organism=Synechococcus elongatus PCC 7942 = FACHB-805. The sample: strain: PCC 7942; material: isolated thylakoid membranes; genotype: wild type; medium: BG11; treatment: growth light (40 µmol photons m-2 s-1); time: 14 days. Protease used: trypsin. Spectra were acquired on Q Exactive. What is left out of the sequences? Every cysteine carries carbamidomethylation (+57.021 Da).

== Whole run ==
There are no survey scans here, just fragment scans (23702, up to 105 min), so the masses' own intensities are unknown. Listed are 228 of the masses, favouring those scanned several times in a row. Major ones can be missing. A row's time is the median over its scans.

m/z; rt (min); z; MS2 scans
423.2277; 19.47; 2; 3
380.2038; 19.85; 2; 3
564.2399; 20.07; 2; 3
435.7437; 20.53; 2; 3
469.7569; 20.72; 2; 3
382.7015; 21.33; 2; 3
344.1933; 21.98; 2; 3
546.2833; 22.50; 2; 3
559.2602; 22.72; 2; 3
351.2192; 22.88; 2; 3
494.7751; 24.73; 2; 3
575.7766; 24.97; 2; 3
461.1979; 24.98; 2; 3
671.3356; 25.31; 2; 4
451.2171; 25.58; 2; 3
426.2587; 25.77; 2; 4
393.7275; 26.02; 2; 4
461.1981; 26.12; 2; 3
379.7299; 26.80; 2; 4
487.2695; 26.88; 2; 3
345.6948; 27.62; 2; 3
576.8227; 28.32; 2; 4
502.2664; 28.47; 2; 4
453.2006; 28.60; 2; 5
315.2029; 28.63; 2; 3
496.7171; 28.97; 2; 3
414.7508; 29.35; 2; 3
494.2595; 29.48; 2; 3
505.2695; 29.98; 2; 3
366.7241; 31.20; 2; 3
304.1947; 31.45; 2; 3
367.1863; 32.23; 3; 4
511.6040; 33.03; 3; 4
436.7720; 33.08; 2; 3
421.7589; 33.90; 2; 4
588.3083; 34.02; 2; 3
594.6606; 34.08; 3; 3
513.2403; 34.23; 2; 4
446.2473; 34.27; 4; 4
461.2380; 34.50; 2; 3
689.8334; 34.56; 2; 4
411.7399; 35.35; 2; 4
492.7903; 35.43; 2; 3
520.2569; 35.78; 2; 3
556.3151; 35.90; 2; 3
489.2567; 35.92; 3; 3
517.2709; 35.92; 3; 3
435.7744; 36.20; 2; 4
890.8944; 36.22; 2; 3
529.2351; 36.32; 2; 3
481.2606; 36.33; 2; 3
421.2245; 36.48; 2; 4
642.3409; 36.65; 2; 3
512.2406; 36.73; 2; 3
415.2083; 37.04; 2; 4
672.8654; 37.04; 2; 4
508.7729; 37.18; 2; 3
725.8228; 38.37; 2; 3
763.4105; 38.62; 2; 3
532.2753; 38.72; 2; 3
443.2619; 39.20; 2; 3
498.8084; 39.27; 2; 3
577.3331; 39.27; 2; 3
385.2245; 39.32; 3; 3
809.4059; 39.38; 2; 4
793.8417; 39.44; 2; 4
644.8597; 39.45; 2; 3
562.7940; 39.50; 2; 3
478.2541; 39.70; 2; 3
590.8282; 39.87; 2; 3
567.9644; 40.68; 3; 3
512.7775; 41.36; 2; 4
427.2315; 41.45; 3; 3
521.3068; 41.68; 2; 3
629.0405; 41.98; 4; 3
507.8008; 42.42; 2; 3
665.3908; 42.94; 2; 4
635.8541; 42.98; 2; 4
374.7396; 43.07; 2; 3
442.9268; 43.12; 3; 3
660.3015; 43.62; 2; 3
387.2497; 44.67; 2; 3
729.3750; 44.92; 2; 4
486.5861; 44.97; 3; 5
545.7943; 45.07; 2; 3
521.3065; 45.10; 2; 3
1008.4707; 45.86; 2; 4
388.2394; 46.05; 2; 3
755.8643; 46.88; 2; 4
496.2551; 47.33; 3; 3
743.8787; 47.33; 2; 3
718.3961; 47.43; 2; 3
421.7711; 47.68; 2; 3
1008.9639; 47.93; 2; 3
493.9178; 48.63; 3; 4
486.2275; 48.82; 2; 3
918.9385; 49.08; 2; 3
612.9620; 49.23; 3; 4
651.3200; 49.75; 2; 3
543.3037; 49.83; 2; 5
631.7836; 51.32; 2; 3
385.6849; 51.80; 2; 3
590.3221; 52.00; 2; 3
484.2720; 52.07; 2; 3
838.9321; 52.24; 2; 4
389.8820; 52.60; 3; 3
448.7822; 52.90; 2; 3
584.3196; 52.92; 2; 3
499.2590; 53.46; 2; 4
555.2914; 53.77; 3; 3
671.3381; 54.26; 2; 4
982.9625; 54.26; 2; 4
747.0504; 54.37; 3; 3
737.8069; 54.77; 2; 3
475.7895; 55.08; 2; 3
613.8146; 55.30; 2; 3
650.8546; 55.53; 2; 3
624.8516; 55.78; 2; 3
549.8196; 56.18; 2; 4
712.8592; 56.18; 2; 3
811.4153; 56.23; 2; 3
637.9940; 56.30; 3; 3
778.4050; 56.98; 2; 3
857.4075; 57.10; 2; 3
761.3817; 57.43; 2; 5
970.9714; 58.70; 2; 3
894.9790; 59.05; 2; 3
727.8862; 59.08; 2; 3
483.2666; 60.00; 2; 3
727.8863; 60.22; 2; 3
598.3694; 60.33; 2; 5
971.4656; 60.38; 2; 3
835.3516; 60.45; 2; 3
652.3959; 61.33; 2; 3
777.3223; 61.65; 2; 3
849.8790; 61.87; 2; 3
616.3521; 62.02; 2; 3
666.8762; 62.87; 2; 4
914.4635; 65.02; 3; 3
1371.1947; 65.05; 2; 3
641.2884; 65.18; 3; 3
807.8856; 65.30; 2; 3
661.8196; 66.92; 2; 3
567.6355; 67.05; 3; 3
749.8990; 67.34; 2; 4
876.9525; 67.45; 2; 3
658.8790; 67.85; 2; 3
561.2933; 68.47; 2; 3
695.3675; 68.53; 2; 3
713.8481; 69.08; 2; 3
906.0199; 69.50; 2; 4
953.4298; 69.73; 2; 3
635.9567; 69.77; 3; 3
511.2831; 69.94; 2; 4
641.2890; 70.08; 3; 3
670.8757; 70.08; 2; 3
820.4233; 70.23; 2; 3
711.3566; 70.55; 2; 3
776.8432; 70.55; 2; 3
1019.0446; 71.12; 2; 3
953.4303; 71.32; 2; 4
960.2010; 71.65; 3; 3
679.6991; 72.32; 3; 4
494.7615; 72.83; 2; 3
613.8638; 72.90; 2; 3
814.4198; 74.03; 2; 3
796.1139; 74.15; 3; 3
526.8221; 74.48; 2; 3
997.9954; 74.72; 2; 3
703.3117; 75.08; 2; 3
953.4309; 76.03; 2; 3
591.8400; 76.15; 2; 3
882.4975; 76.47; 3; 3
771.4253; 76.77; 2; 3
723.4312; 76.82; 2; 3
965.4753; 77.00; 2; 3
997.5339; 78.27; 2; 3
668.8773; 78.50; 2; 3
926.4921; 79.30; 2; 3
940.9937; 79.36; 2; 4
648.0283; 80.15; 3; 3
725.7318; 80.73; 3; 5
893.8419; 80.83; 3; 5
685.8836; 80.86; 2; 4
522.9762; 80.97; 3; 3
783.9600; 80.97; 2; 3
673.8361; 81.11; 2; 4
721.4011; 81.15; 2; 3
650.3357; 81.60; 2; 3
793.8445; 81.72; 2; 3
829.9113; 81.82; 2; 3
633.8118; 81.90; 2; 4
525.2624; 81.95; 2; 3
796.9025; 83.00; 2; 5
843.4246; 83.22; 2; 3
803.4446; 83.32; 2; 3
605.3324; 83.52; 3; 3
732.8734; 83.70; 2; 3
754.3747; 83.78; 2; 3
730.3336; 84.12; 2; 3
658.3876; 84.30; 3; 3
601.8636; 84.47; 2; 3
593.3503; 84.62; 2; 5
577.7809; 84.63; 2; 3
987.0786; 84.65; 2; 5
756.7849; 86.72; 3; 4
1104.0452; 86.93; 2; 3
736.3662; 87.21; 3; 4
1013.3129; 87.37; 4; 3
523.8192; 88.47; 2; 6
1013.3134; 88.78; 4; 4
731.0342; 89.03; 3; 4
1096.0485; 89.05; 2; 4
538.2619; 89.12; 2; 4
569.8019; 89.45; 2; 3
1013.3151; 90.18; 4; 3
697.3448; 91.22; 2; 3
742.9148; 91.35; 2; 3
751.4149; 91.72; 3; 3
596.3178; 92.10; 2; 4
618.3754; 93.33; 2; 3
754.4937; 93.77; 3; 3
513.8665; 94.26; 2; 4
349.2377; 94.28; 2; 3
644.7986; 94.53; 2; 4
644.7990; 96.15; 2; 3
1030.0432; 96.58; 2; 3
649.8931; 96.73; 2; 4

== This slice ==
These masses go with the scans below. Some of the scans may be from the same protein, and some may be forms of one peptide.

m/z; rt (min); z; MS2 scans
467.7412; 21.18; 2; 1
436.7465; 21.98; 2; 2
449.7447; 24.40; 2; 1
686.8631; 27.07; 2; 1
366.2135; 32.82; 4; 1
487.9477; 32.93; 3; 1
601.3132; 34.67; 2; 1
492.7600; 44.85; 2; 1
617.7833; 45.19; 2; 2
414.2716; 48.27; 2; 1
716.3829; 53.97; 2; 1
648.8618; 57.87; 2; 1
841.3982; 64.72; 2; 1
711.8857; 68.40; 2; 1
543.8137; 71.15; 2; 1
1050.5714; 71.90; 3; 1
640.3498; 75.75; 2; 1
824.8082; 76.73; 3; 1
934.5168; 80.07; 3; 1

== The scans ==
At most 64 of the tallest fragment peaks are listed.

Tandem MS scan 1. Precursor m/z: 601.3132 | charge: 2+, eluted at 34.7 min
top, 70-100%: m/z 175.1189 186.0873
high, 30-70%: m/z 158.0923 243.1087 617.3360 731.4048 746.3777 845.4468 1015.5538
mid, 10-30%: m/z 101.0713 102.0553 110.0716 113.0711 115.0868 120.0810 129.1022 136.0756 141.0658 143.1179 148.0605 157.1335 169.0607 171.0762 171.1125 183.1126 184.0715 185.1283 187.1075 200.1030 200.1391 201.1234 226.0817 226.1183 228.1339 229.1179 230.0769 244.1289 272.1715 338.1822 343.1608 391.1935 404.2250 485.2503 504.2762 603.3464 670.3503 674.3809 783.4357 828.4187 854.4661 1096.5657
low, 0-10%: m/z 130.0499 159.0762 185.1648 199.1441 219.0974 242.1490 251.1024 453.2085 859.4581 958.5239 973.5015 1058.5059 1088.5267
Potential peptides:
1. LDNLENVSAAR, probability 0.99
What each peak is:
ion	m/z
imm E	102.0553
y1-NH3	158.0923
y1	175.1189
a2	201.1234
b2	229.1179
b3	343.1608
y4	404.2250
y6	617.3360
y7	746.3777
y8	859.4581
y9	973.5015
y10	1088.5267

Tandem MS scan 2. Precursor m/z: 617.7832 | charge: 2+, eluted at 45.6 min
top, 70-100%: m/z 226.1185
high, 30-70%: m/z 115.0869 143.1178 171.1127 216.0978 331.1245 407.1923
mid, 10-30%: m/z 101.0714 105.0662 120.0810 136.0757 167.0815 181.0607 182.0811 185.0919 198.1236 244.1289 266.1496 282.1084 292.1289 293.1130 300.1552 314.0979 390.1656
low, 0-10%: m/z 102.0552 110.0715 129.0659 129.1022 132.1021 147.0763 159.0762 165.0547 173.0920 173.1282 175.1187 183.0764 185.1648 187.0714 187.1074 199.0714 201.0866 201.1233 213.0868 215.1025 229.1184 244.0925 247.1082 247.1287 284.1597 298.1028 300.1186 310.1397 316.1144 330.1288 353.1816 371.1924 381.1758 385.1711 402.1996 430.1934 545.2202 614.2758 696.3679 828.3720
Potential peptides:
1. SQDVDPSVPQY, probability 0.99
What each peak is:
ion	m/z
imm Q	101.0714
imm Y	136.0757
y1	182.0811
b2-NH3	199.0714
b2	216.0978
int(PSV-H2O)	266.1496
int(DPS-H2O)	282.1084
int(PSV)	284.1597
y2-H2O	292.1289
y2-NH3	293.1130
int(DPS)	300.1186
y2	310.1397
b3-NH3	314.0979
int(DVD)	330.1288
b3	331.1245
y3-NH3	390.1656
a4	402.1996
y3	407.1923
b4	430.1934
b5	545.2202
b8	828.3720

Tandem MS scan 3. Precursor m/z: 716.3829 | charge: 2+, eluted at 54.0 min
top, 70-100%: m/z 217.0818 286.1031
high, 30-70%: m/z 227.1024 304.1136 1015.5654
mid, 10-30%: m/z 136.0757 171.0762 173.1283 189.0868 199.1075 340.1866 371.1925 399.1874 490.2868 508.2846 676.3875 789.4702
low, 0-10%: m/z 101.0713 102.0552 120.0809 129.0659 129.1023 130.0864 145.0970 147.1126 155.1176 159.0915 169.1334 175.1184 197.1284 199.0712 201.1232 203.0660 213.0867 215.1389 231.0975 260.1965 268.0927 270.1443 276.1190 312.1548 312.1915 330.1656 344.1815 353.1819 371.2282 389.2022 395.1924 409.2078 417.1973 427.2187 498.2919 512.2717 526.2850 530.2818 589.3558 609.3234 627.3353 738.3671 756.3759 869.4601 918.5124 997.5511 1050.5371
Potential peptides:
1. TDSIPEISVTELK, probability 0.99
What each peak is:
ion	m/z
imm E	102.0552
y1-H2O	129.1023
y1-NH3	130.0864
y1	147.1126
int(SI-CO)	173.1283
a2	189.0868
b2-H2O	199.0712
int(PE-CO)	199.1075
int(SI)	201.1232
int(DS)	203.0660
int(TE-H2O)	213.0867
b2	217.0818
int(PE)	227.1024
int(TE)	231.0975
y2	260.1965
a3	276.1190
b3-H2O	286.1031
b3	304.1136
int(EIS-H2O)	312.1548
int(EIS)	330.1656
int(IPE)	340.1866
int(TEL)	344.1815
y3-H2O	371.2282
a4	389.2022
b4-H2O	399.1874
b4	417.1973
int(SIPE)	427.2187
y4	490.2868
y9++	508.2846
int(PEISV)	526.2850
y5	589.3558
int(PEISVT)	627.3353
y6	676.3875
b7-H2O	738.3671
b7	756.3759
y7	789.4702
y8	918.5124
y9-H2O	997.5511
y9	1015.5654

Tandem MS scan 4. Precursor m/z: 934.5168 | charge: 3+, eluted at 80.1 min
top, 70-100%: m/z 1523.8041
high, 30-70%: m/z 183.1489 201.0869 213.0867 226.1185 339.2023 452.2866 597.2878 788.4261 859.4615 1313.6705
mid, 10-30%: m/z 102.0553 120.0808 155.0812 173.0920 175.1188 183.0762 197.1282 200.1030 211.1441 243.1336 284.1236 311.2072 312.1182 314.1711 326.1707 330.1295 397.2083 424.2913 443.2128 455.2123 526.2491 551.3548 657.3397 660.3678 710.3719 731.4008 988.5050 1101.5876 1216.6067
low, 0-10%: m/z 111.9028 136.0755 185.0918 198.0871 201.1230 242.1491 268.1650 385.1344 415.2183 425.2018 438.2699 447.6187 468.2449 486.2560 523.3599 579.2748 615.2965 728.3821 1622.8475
Potential peptides:
1. EAEIATIPGAILVPLPDIEAGAGVETVR, probability 0.98
What each peak is:
ion	m/z
a1	102.0553
int(PG)	155.0812
a2	173.0920
y1	175.1188
b2-H2O	183.0762
int(IP-CO)	183.1489
int(PD-CO)	185.0918
int(VP)	197.1282
int(AGA)	200.1030
b2	201.0869
int(TV)	201.1230
int(IP)	211.1441
int(PD)	213.0867
int(PGA)	226.1185
int(GAI)	242.1491
int(EI)	243.1336
int(IPG)	268.1650
b3-H2O	312.1182
int(AEI)	314.1711
int(LPD)	326.1707
b3	330.1295
int(IPGA)	339.2023
a4	415.2183
b4-H2O	425.2018
b4	443.2128
int(PGAIL)	452.2866
int(PDIE)	455.2123
int(PDIEA)	526.2491
int(PGAILV)	551.3548
b6-H2O	597.2878
b6	615.2965
y13++	657.3397
y6	660.3678
b7-H2O	710.3719
b7	728.3821
y7	731.4008
y8	788.4261
y9	859.4615
y10	988.5050
y11	1101.5876
y12	1216.6067
y13	1313.6705
y15	1523.8041

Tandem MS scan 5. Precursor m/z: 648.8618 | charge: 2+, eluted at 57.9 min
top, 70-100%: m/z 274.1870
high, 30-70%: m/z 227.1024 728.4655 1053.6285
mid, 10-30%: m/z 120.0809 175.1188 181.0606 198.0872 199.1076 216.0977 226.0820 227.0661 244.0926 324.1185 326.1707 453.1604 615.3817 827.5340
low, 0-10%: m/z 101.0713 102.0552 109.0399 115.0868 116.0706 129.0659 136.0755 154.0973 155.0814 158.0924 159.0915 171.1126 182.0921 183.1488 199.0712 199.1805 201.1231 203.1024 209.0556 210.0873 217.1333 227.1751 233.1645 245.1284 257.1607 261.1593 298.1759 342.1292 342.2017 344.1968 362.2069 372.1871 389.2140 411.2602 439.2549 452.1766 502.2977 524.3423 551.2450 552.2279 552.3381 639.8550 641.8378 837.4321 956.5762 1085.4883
Potential peptides:
1. QDPEVLLIDVR, probability 0.99
What each peak is:
ion	m/z
a1	101.0713
imm E	102.0552
y1-NH3	158.0924
y1	175.1188
int(PE-CO)	199.1076
int(LL-CO)	199.1805
a2	216.0977
b2-H2O	226.0820
b2-NH3	227.0661
int(PE)	227.1024
int(LL)	227.1751
b2	244.0926
y2-NH3	257.1607
y2	274.1870
b3-NH3	324.1185
int(PEV)	326.1707
int(DPE)	342.1292
int(EVL)	342.2017
y3-NH3	372.1871
y3	389.2140
int(PEVL)	439.2549
b4-H2O	452.1766
b4-NH3	453.1604
y4	502.2977
b5-H2O	551.2450
b5-NH3	552.2279
int(PEVLL)	552.3381
y5	615.3817
prec-H2O++	639.8550
y6	728.4655
y7	827.5340
y8	956.5762
y9	1053.6285

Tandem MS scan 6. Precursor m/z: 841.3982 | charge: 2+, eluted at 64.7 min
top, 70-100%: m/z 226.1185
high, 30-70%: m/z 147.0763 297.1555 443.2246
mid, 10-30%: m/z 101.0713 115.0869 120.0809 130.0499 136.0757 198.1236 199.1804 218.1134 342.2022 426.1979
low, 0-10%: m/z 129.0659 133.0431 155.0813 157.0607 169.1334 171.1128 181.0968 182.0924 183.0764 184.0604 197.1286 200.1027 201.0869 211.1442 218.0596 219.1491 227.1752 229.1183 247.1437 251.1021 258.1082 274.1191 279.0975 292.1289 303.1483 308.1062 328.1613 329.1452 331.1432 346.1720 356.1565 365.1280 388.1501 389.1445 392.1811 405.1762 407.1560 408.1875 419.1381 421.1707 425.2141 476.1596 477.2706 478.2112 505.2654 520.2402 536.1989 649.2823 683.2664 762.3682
Potential peptides:
1. LIDYQEFCGIPQAQ, probability 0.99
What each peak is:
ion	m/z
imm Q	101.0713
imm F	120.0809
y1-H2O	129.0659
y1-NH3	130.0499
imm C(cam)	133.0431
imm Y	136.0757
y1	147.0763
a2	199.1804
y2-H2O	200.1027
y2-NH3	201.0869
y2	218.1134
b2	227.1752
int(PQA)	297.1555
y3-H2O	328.1613
y3-NH3	329.1452
int(CGI)	331.1432
b3	342.2022
y3	346.1720
int(FCG)	365.1280
int(IDY)	392.1811
int(QEF)	405.1762
int(DYQ)	407.1560
int(YQE)	421.1707
y4-H2O	425.2141
y4-NH3	426.1979
y4	443.2246
a4	477.2706
int(FCGI)	478.2112
b4	505.2654
int(IDYQ)	520.2402
int(DYQE)	536.1989
b6	762.3682

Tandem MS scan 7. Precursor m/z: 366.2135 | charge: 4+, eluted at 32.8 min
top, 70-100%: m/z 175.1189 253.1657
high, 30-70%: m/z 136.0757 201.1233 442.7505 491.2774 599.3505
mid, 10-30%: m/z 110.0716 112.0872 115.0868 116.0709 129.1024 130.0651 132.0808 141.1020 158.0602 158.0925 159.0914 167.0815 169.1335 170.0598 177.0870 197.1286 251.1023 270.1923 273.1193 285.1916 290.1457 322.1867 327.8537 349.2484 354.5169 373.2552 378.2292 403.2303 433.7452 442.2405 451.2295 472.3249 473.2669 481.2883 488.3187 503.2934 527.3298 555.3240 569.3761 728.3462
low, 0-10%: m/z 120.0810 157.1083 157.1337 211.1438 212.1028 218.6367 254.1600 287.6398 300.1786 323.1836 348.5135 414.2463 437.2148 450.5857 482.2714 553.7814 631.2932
Potential peptides:
1. LRPNPERPVIDR, probability 0.99
What each peak is:
ion	m/z
imm R-NH3	112.0872
y1-H2O	157.1083
y1-NH3	158.0925
y1	175.1189
b2-NH3	253.1657
b2	270.1923
y2-NH3	273.1193
y2	290.1457
y5++	300.1786
y8+++	327.8537
y6++	378.2292
y3	403.2303
y7-H2O++	433.7452
y7++	442.7505
b4	481.2883
y8-H2O++	482.2714
y8++	491.2774
y5	599.3505

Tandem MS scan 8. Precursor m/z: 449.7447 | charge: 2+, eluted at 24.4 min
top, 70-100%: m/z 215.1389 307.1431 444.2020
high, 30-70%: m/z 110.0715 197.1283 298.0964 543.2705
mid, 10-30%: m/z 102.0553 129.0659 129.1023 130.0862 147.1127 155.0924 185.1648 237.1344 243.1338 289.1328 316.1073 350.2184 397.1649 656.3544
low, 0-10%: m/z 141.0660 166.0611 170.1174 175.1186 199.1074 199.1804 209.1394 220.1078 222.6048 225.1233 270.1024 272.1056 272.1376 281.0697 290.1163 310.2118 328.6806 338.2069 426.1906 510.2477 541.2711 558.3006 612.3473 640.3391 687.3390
Potential peptides:
1. ELIVHCK, probability 0.98
What each peak is:
ion	m/z
a1	102.0553
imm H	110.0715
y1-H2O	129.1023
y1-NH3	130.0862
y1	147.1127
int(VH-CO)	209.1394
a2	215.1389
b2-H2O	225.1233
int(VH)	237.1344
b2	243.1338
int(HC-CO)	270.1024
y4++	272.1376
y2-H2O	289.1328
y2-NH3	290.1163
int(HC)	298.0964
y2	307.1431
y5++	328.6806
b3-H2O	338.2069
int(IVH)	350.2184
int(VHC)	397.1649
y3-H2O	426.1906
y3	444.2020
int(IVHC)	510.2477
y4	543.2705
y5	656.3544

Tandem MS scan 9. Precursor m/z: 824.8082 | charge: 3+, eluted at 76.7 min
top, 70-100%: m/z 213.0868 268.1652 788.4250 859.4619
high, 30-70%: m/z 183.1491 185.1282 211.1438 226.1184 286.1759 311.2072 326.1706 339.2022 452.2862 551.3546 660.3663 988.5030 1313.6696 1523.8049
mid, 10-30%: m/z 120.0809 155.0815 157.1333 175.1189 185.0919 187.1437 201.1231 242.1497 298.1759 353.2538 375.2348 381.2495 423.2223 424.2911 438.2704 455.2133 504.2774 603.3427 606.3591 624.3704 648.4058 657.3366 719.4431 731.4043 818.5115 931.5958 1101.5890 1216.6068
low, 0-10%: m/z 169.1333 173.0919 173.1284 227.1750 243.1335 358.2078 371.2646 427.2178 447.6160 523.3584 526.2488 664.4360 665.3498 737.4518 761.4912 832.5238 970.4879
Relative to scan 4, the neutral mass is about 329.13 Da lighter. Recurring here: that scan's y8, y9, y10, y11, y12, y13, y13++ and y15. Moved by the same mass: scan 4's b6 to 286.1759 (b3 here).
Potential peptides:
1. IATIPGAILVPLPDIEAGAGVETVR, probability 0.99
What each peak is:
ion	m/z
int(PG)	155.0815
a2	157.1333
int(AT)	173.0919
int(TV-CO)	173.1284
y1	175.1189
int(IP-CO)	183.1491
int(PD-CO)	185.0919
b2	185.1282
int(TV)	201.1231
int(IP)	211.1438
int(PD)	213.0868
int(PGA)	226.1184
int(IL)	227.1750
int(GAI)	242.1497
int(IE)	243.1335
b3-H2O	268.1652
b3	286.1759
int(LPD)	326.1706
int(IPGA)	339.2022
y3-NH3	358.2078
y3	375.2348
b4-H2O	381.2495
int(PLPD)	423.2223
int(PGAIL)	452.2862
int(PDIE)	455.2133
y4	504.2774
int(PDIEA)	526.2488
int(PGAILV)	551.3546
y5	603.3427
b7-H2O	606.3591
b7	624.3704
y13++	657.3366
y6	660.3663
int(PLPDIE)	665.3498
b8-H2O	719.4431
y7	731.4043
b8	737.4518
y8	788.4250
b9-H2O	832.5238
y9	859.4619
b10-H2O	931.5958
y10-H2O	970.4879
y10	988.5030
y11	1101.5890
y12	1216.6068
y13	1313.6696
y15	1523.8049

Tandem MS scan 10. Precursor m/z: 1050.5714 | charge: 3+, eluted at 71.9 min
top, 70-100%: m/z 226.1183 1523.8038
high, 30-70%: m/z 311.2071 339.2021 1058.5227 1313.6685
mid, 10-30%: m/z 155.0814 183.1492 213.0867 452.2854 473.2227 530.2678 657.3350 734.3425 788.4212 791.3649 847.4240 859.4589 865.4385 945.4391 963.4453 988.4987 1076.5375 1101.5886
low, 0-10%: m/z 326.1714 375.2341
Relative to scan 4, this peptide measures about 348.16 Da heavier. Recurring here: scan 4's y8, y9, y10, y11, y13, y13++ and y15. Moved by the same mass: that scan's b4 to 791.3649 (b7 here), b6 to 963.4453 (b9 here), b7 to 1076.5375 (b10 here).
Potential peptides:
1. NPHEAEIATIPGAILVPLPDIEAGAGVETVR, probability 0.90
What each peak is:
ion	m/z
int(PG)	155.0814
int(PD)	213.0867
int(PGA)	226.1183
int(LPD)	326.1714
int(IPGA)	339.2021
y3	375.2341
int(PGAIL)	452.2854
b9-H2O++	473.2227
y13++	657.3350
y8	788.4212
b7	791.3649
y9	859.4589
b9-H2O	945.4391
b9	963.4453
y10	988.4987
b10-H2O	1058.5227
b10	1076.5375
y11	1101.5886
y13	1313.6685
y15	1523.8038

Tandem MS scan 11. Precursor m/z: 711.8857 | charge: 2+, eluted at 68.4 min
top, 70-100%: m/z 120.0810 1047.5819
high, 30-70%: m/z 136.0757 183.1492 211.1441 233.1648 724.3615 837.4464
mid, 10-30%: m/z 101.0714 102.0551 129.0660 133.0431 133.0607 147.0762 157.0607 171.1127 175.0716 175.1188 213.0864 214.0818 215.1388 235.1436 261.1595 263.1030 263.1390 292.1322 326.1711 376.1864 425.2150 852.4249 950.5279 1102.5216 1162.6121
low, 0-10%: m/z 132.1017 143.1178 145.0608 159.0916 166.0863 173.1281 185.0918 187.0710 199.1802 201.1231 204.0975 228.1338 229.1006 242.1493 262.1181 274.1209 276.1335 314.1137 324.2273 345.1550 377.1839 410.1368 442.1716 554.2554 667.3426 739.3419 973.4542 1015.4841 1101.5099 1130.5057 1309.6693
Potential peptides:
1. IFDPILGLESYR, probability 0.99
What each peak is:
ion	m/z
imm E	102.0551
imm F	120.0810
imm Y	136.0757
int(LG-CO)	143.1178
int(LG)	171.1127
y1	175.1188
int(PI-CO)	183.1492
int(DP-CO)	185.0918
int(PI)	211.1441
int(DP)	213.0864
a2	233.1648
b2	261.1595
int(FD)	263.1030
int(PIL)	324.2273
int(DPI)	326.1711
b3	376.1864
y3	425.2150
y4	554.2554
y5	667.3426
y6	724.3615
y7	837.4464
y8	950.5279
y9	1047.5819
y10	1162.6121
y11	1309.6693

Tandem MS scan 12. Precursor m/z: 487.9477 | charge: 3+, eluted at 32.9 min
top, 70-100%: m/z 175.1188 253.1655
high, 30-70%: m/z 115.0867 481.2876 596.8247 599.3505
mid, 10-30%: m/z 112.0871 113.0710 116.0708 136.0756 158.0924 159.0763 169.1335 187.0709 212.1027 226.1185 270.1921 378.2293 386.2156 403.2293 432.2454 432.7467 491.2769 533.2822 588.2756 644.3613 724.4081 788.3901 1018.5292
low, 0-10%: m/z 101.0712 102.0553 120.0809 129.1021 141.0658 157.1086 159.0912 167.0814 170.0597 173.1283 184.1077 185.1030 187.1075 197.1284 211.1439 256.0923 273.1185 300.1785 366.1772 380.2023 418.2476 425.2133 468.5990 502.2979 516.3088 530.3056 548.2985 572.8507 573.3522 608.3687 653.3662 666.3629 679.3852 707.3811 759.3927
Same neutral mass as scan 7, in a different charge state and at about the same time. The peaks in common include that scan's b2, b4, y1, y3, y5, y5++, y6++ and y8++.
Potential peptides:
1. LRPNPERPVIDR, probability 0.99
What each peak is:
ion	m/z
imm E	102.0553
imm R-NH3	112.0871
y1-H2O	157.1086
y1-NH3	158.0924
int(PV-CO)	169.1335
y1	175.1188
int(PN-CO)	184.1077
int(PV)	197.1284
int(PN)	212.1027
b2-NH3	253.1655
b2	270.1921
y2-NH3	273.1185
y5++	300.1785
y6++	378.2293
y3	403.2293
b7++	432.2454
b7++ isotope	432.7467
b4	481.2876
y8++	491.2769
y4	502.2979
b9++	530.3056
y9++	548.2985
y10++	596.8247
y5	599.3505
b11++	644.3613
y11-NH3++	666.3629
a6	679.3852
b6	707.3811

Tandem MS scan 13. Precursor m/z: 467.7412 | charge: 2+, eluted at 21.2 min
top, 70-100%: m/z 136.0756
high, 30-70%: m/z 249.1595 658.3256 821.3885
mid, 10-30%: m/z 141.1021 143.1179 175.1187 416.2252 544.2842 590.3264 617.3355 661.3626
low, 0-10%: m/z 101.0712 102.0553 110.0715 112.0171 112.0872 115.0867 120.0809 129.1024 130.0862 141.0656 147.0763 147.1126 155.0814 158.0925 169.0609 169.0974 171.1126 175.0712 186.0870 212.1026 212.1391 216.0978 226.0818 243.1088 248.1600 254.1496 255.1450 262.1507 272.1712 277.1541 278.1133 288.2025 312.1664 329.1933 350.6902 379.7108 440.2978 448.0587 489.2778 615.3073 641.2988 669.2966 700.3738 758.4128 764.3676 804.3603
Potential peptides:
1. IYNQSGPR, probability 0.99
What each peak is:
ion	m/z
imm Q	101.0712
imm R-NH3	112.0872
imm Y	136.0756
int(GP)	155.0814
y1-NH3	158.0925
y1	175.1187
int(QS)	216.0978
int(NQ)	243.1088
a2	249.1595
y2-NH3	255.1450
y2	272.1712
b2	277.1541
int(YN)	278.1133
y3-NH3	312.1664
y3	329.1933
y4	416.2252
y5	544.2842
y6-NH3	641.2988
y6	658.3256
y7-NH3	804.3603
y7	821.3885

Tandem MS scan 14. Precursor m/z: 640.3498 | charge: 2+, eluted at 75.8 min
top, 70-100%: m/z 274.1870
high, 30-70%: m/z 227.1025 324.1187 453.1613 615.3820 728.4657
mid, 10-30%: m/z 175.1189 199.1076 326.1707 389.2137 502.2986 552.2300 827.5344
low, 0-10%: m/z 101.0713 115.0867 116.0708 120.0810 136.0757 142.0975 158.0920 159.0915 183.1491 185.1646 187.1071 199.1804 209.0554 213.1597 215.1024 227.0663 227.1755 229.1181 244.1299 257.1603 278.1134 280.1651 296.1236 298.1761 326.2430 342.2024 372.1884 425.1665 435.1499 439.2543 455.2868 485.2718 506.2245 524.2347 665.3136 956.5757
Against scan 5, this peptide measures about 17.02 Da lighter. The peaks in common include scan 5's y1, y2, y3, y4, y5, y6, y7 and y8. Moved by the same mass: that scan's b2 to 227.0663.
Potential peptides:
1. (-17.03)-QDPEVLLIDVR, probability 0.99
What each peak is:
ion	m/z
imm Q	101.0713
y1-NH3	158.0920
y1	175.1189
int(VL-CO)	185.1646
int(DV-CO)	187.1071
int(PE-CO)	199.1076
int(LL-CO)	199.1804
b2-H2O	209.0554
int(VL)	213.1597
int(DV)	215.1024
b2	227.0663
int(PE)	227.1025
int(LL)	227.1755
int(EV)	229.1181
y2-NH3	257.1603
y2	274.1870
a3	296.1236
b3	324.1187
int(PEV)	326.1707
int(VLL)	326.2430
int(EVL)	342.2024
y3-NH3	372.1884
y3	389.2137
a4	425.1665
b4-H2O	435.1499
int(PEVL)	439.2543
b4	453.1613
int(EVLL)	455.2868
y4-NH3	485.2718
y4	502.2986
a5	524.2347
b5	552.2300
y5	615.3820
b6	665.3136
y6	728.4657
y7	827.5344
y8	956.5757

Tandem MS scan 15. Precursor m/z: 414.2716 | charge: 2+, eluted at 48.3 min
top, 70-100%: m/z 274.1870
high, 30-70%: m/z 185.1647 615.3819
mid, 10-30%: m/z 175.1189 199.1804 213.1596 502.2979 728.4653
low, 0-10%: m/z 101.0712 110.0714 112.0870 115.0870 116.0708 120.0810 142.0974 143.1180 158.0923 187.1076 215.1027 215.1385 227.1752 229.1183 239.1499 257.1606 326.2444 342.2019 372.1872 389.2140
Relative to scan 5, this peptide measures about 469.18 Da lighter. Recurring here: that scan's y1, y2, y3, y4, y5 and y6.
Potential peptides:
1. VLLIDVR, probability 0.98
What each peak is:
ion	m/z
imm R-NH3	112.0870
y1-NH3	158.0923
y1	175.1189
a2	185.1647
int(DV-CO)	187.1076
int(LL-CO)	199.1804
b2	213.1596
int(DV)	215.1027
int(LL)	227.1752
int(ID)	229.1183
y2-NH3	257.1606
y2	274.1870
b3	326.2444
int(LID)	342.2019
y3-NH3	372.1872
y3	389.2140
y4	502.2979
y5	615.3819
y6	728.4653

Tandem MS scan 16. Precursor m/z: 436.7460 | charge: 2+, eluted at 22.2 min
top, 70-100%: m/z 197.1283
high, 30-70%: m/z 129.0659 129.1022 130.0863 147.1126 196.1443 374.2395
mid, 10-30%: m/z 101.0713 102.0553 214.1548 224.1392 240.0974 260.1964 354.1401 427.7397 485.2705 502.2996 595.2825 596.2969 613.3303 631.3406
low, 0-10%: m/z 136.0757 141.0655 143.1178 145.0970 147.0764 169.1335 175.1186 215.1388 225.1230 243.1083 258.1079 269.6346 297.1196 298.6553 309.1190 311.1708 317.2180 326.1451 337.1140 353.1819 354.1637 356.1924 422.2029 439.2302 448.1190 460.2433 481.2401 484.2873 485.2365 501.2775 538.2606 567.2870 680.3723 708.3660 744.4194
Potential peptides:
1. QIEQGGLK, probability 0.99
What each peak is:
ion	m/z
a1	101.0713
imm E	102.0553
y1-H2O	129.1022
y1-NH3	130.0863
y1	147.1126
a2	214.1548
b2-H2O	224.1392
b2-NH3	225.1230
int(EQ-H2O)	240.0974
int(QGG)	243.1083
int(EQ)	258.1079
y2	260.1964
y3	317.2180
b3-H2O	353.1819
b3-NH3	354.1637
int(QGGL)	356.1924
y4	374.2395
prec-H2O++	427.7397
b4-H2O	481.2401
y5-NH3	485.2705
y5	502.2996
b5-H2O	538.2606
b6-H2O	595.2825
y6-H2O	613.3303
y6	631.3406
b7-H2O	708.3660
y7	744.4194

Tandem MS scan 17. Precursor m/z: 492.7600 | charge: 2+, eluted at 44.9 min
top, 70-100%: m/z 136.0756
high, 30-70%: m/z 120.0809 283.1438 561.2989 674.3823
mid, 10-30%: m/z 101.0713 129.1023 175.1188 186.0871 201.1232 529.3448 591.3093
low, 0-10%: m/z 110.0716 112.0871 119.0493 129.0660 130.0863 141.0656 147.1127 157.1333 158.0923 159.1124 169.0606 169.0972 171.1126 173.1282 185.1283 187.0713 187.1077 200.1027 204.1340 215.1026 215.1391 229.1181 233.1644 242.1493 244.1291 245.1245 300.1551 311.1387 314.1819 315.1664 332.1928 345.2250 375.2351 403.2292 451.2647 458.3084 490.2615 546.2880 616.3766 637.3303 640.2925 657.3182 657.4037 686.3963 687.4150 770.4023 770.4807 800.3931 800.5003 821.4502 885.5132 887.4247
Potential peptides:
1. YFIGEISR, probability 0.80
2. another sequence or form, probability 0.20
What each peak is:
ion	m/z
imm R-NH3	112.0871
imm F	120.0809
imm Y	136.0756
y1-NH3	158.0923
int(GE-H2O)	169.0606
int(IG)	171.1126
int(IS-CO)	173.1282
y1	175.1188
int(GE)	187.0713
int(IS)	201.1232
y4-NH3++	244.1291
y2-NH3	245.1245
a2	283.1438
int(IGE)	300.1551
b2	311.1387
y3	375.2351
y5	561.2989
y6	674.3823
y7	821.4502

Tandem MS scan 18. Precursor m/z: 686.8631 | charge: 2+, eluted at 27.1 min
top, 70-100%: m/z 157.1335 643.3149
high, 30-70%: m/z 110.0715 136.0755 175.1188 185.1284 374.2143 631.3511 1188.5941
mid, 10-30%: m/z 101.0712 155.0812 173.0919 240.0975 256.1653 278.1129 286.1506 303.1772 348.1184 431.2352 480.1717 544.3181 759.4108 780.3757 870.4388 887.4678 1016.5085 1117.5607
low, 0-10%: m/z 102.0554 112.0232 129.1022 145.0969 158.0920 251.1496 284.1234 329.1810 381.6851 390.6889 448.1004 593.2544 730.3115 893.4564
Potential peptides:
1. AIATEQQSLQQR, probability 0.99
What each peak is:
ion	m/z
imm Q	101.0712
imm E	102.0554
int(AT-CO)	145.0969
int(AT-H2O)	155.0812
a2	157.1335
y1-NH3	158.0920
int(AT)	173.0919
y1	175.1188
b2	185.1284
b3	256.1653
y2-NH3	286.1506
y2	303.1772
int(QSL)	329.1810
y3	431.2352
y4	544.3181
y5	631.3511
y6	759.4108
y7-NH3	870.4388
y7	887.4678
y8	1016.5085
y9	1117.5607
y10	1188.5941

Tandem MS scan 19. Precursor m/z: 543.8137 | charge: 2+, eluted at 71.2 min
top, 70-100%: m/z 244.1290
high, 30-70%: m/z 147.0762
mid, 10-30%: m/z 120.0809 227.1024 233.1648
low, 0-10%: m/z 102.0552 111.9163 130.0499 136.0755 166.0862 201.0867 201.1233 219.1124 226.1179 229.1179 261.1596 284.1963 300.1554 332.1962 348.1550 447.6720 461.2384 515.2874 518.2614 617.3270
Potential peptides:
1. LFAEVIGIPQ, probability 0.99
What each peak is:
ion	m/z
imm E	102.0552
imm F	120.0809
y1-NH3	130.0499
y1	147.0762
int(AE)	201.0867
int(EV-CO)	201.1233
int(FA)	219.1124
y2-H2O	226.1179
y2-NH3	227.1024
int(EV)	229.1179
a2	233.1648
y2	244.1290
b2	261.1596
int(IGI)	284.1963
int(AEV)	300.1554
b3	332.1962
int(FAE)	348.1550
b4	461.2384

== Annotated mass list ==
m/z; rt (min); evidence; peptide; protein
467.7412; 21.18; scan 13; IYNQSGPR; Nuclease SbcCD subunit C (Q31LN0)
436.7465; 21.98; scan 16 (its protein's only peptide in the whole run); QIEQGGLK; Uncharacterized protein (Q31S23) (rests on one peptide)
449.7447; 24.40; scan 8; ELIVHCK; Rhodanese-like (Q31RX9)
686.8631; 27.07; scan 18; AIATEQQSLQQR; Nuclease SbcCD subunit C (Q31LN0)
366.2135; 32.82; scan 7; LRPNPERPVIDR; Rhodanese-like (Q31RX9)
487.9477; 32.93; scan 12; LRPNPERPVIDR; Rhodanese-like (Q31RX9)
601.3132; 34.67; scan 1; LDNLENVSAAR; Nuclease SbcCD subunit C (Q31LN0)
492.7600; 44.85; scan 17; YFIGEISR (uncertain); Nuclease SbcCD subunit C (Q31LN0), if the peptide is right
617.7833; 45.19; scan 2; SQDVDPSVPQY; Rhodanese-like (Q31RX9)
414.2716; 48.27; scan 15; VLLIDVR; Rhodanese-like (Q31RX9)
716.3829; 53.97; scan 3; TDSIPEISVTELK; Rhodanese-like (Q31RX9)
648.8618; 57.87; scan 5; QDPEVLLIDVR; Rhodanese-like (Q31RX9)
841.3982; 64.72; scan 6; LIDYQEFCGIPQAQ; Rhodanese-like (Q31RX9)
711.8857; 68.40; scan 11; IFDPILGLESYR; Nuclease SbcCD subunit C (Q31LN0)
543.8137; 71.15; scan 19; LFAEVIGIPQ; Nuclease SbcCD subunit C (Q31LN0)
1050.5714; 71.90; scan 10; NPHEAEIATIPGAILVPLPDIEAGAGVETVR; Rhodanese-like (Q31RX9)
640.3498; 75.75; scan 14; (-17.03)-QDPEVLLIDVR; Rhodanese-like (Q31RX9)
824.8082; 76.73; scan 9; IATIPGAILVPLPDIEAGAGVETVR; Rhodanese-like (Q31RX9)
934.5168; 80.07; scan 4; EAEIATIPGAILVPLPDIEAGAGVETVR; Rhodanese-like (Q31RX9)

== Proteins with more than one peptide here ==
- Scans 1, 11, 13, 18 and 19: 5 peptides of Nuclease SbcCD subunit C (Synpcc7942_2009, Q31LN0). These scans cover residues 107-117, 135-144, 161-172, 397-408 and 785-792 of its 922 residues. Scan 17 may belong here too.
- Scans 2, 3, 4, 5, 6, 7, 8, 9, 10, 12, 14 and 15: 10 peptides of Rhodanese-like (Synpcc7942_0158, Q31RX9). These scans cover residues 246-271, 278-290, 296-337, 345-351 and 381-391 of its 391 residues.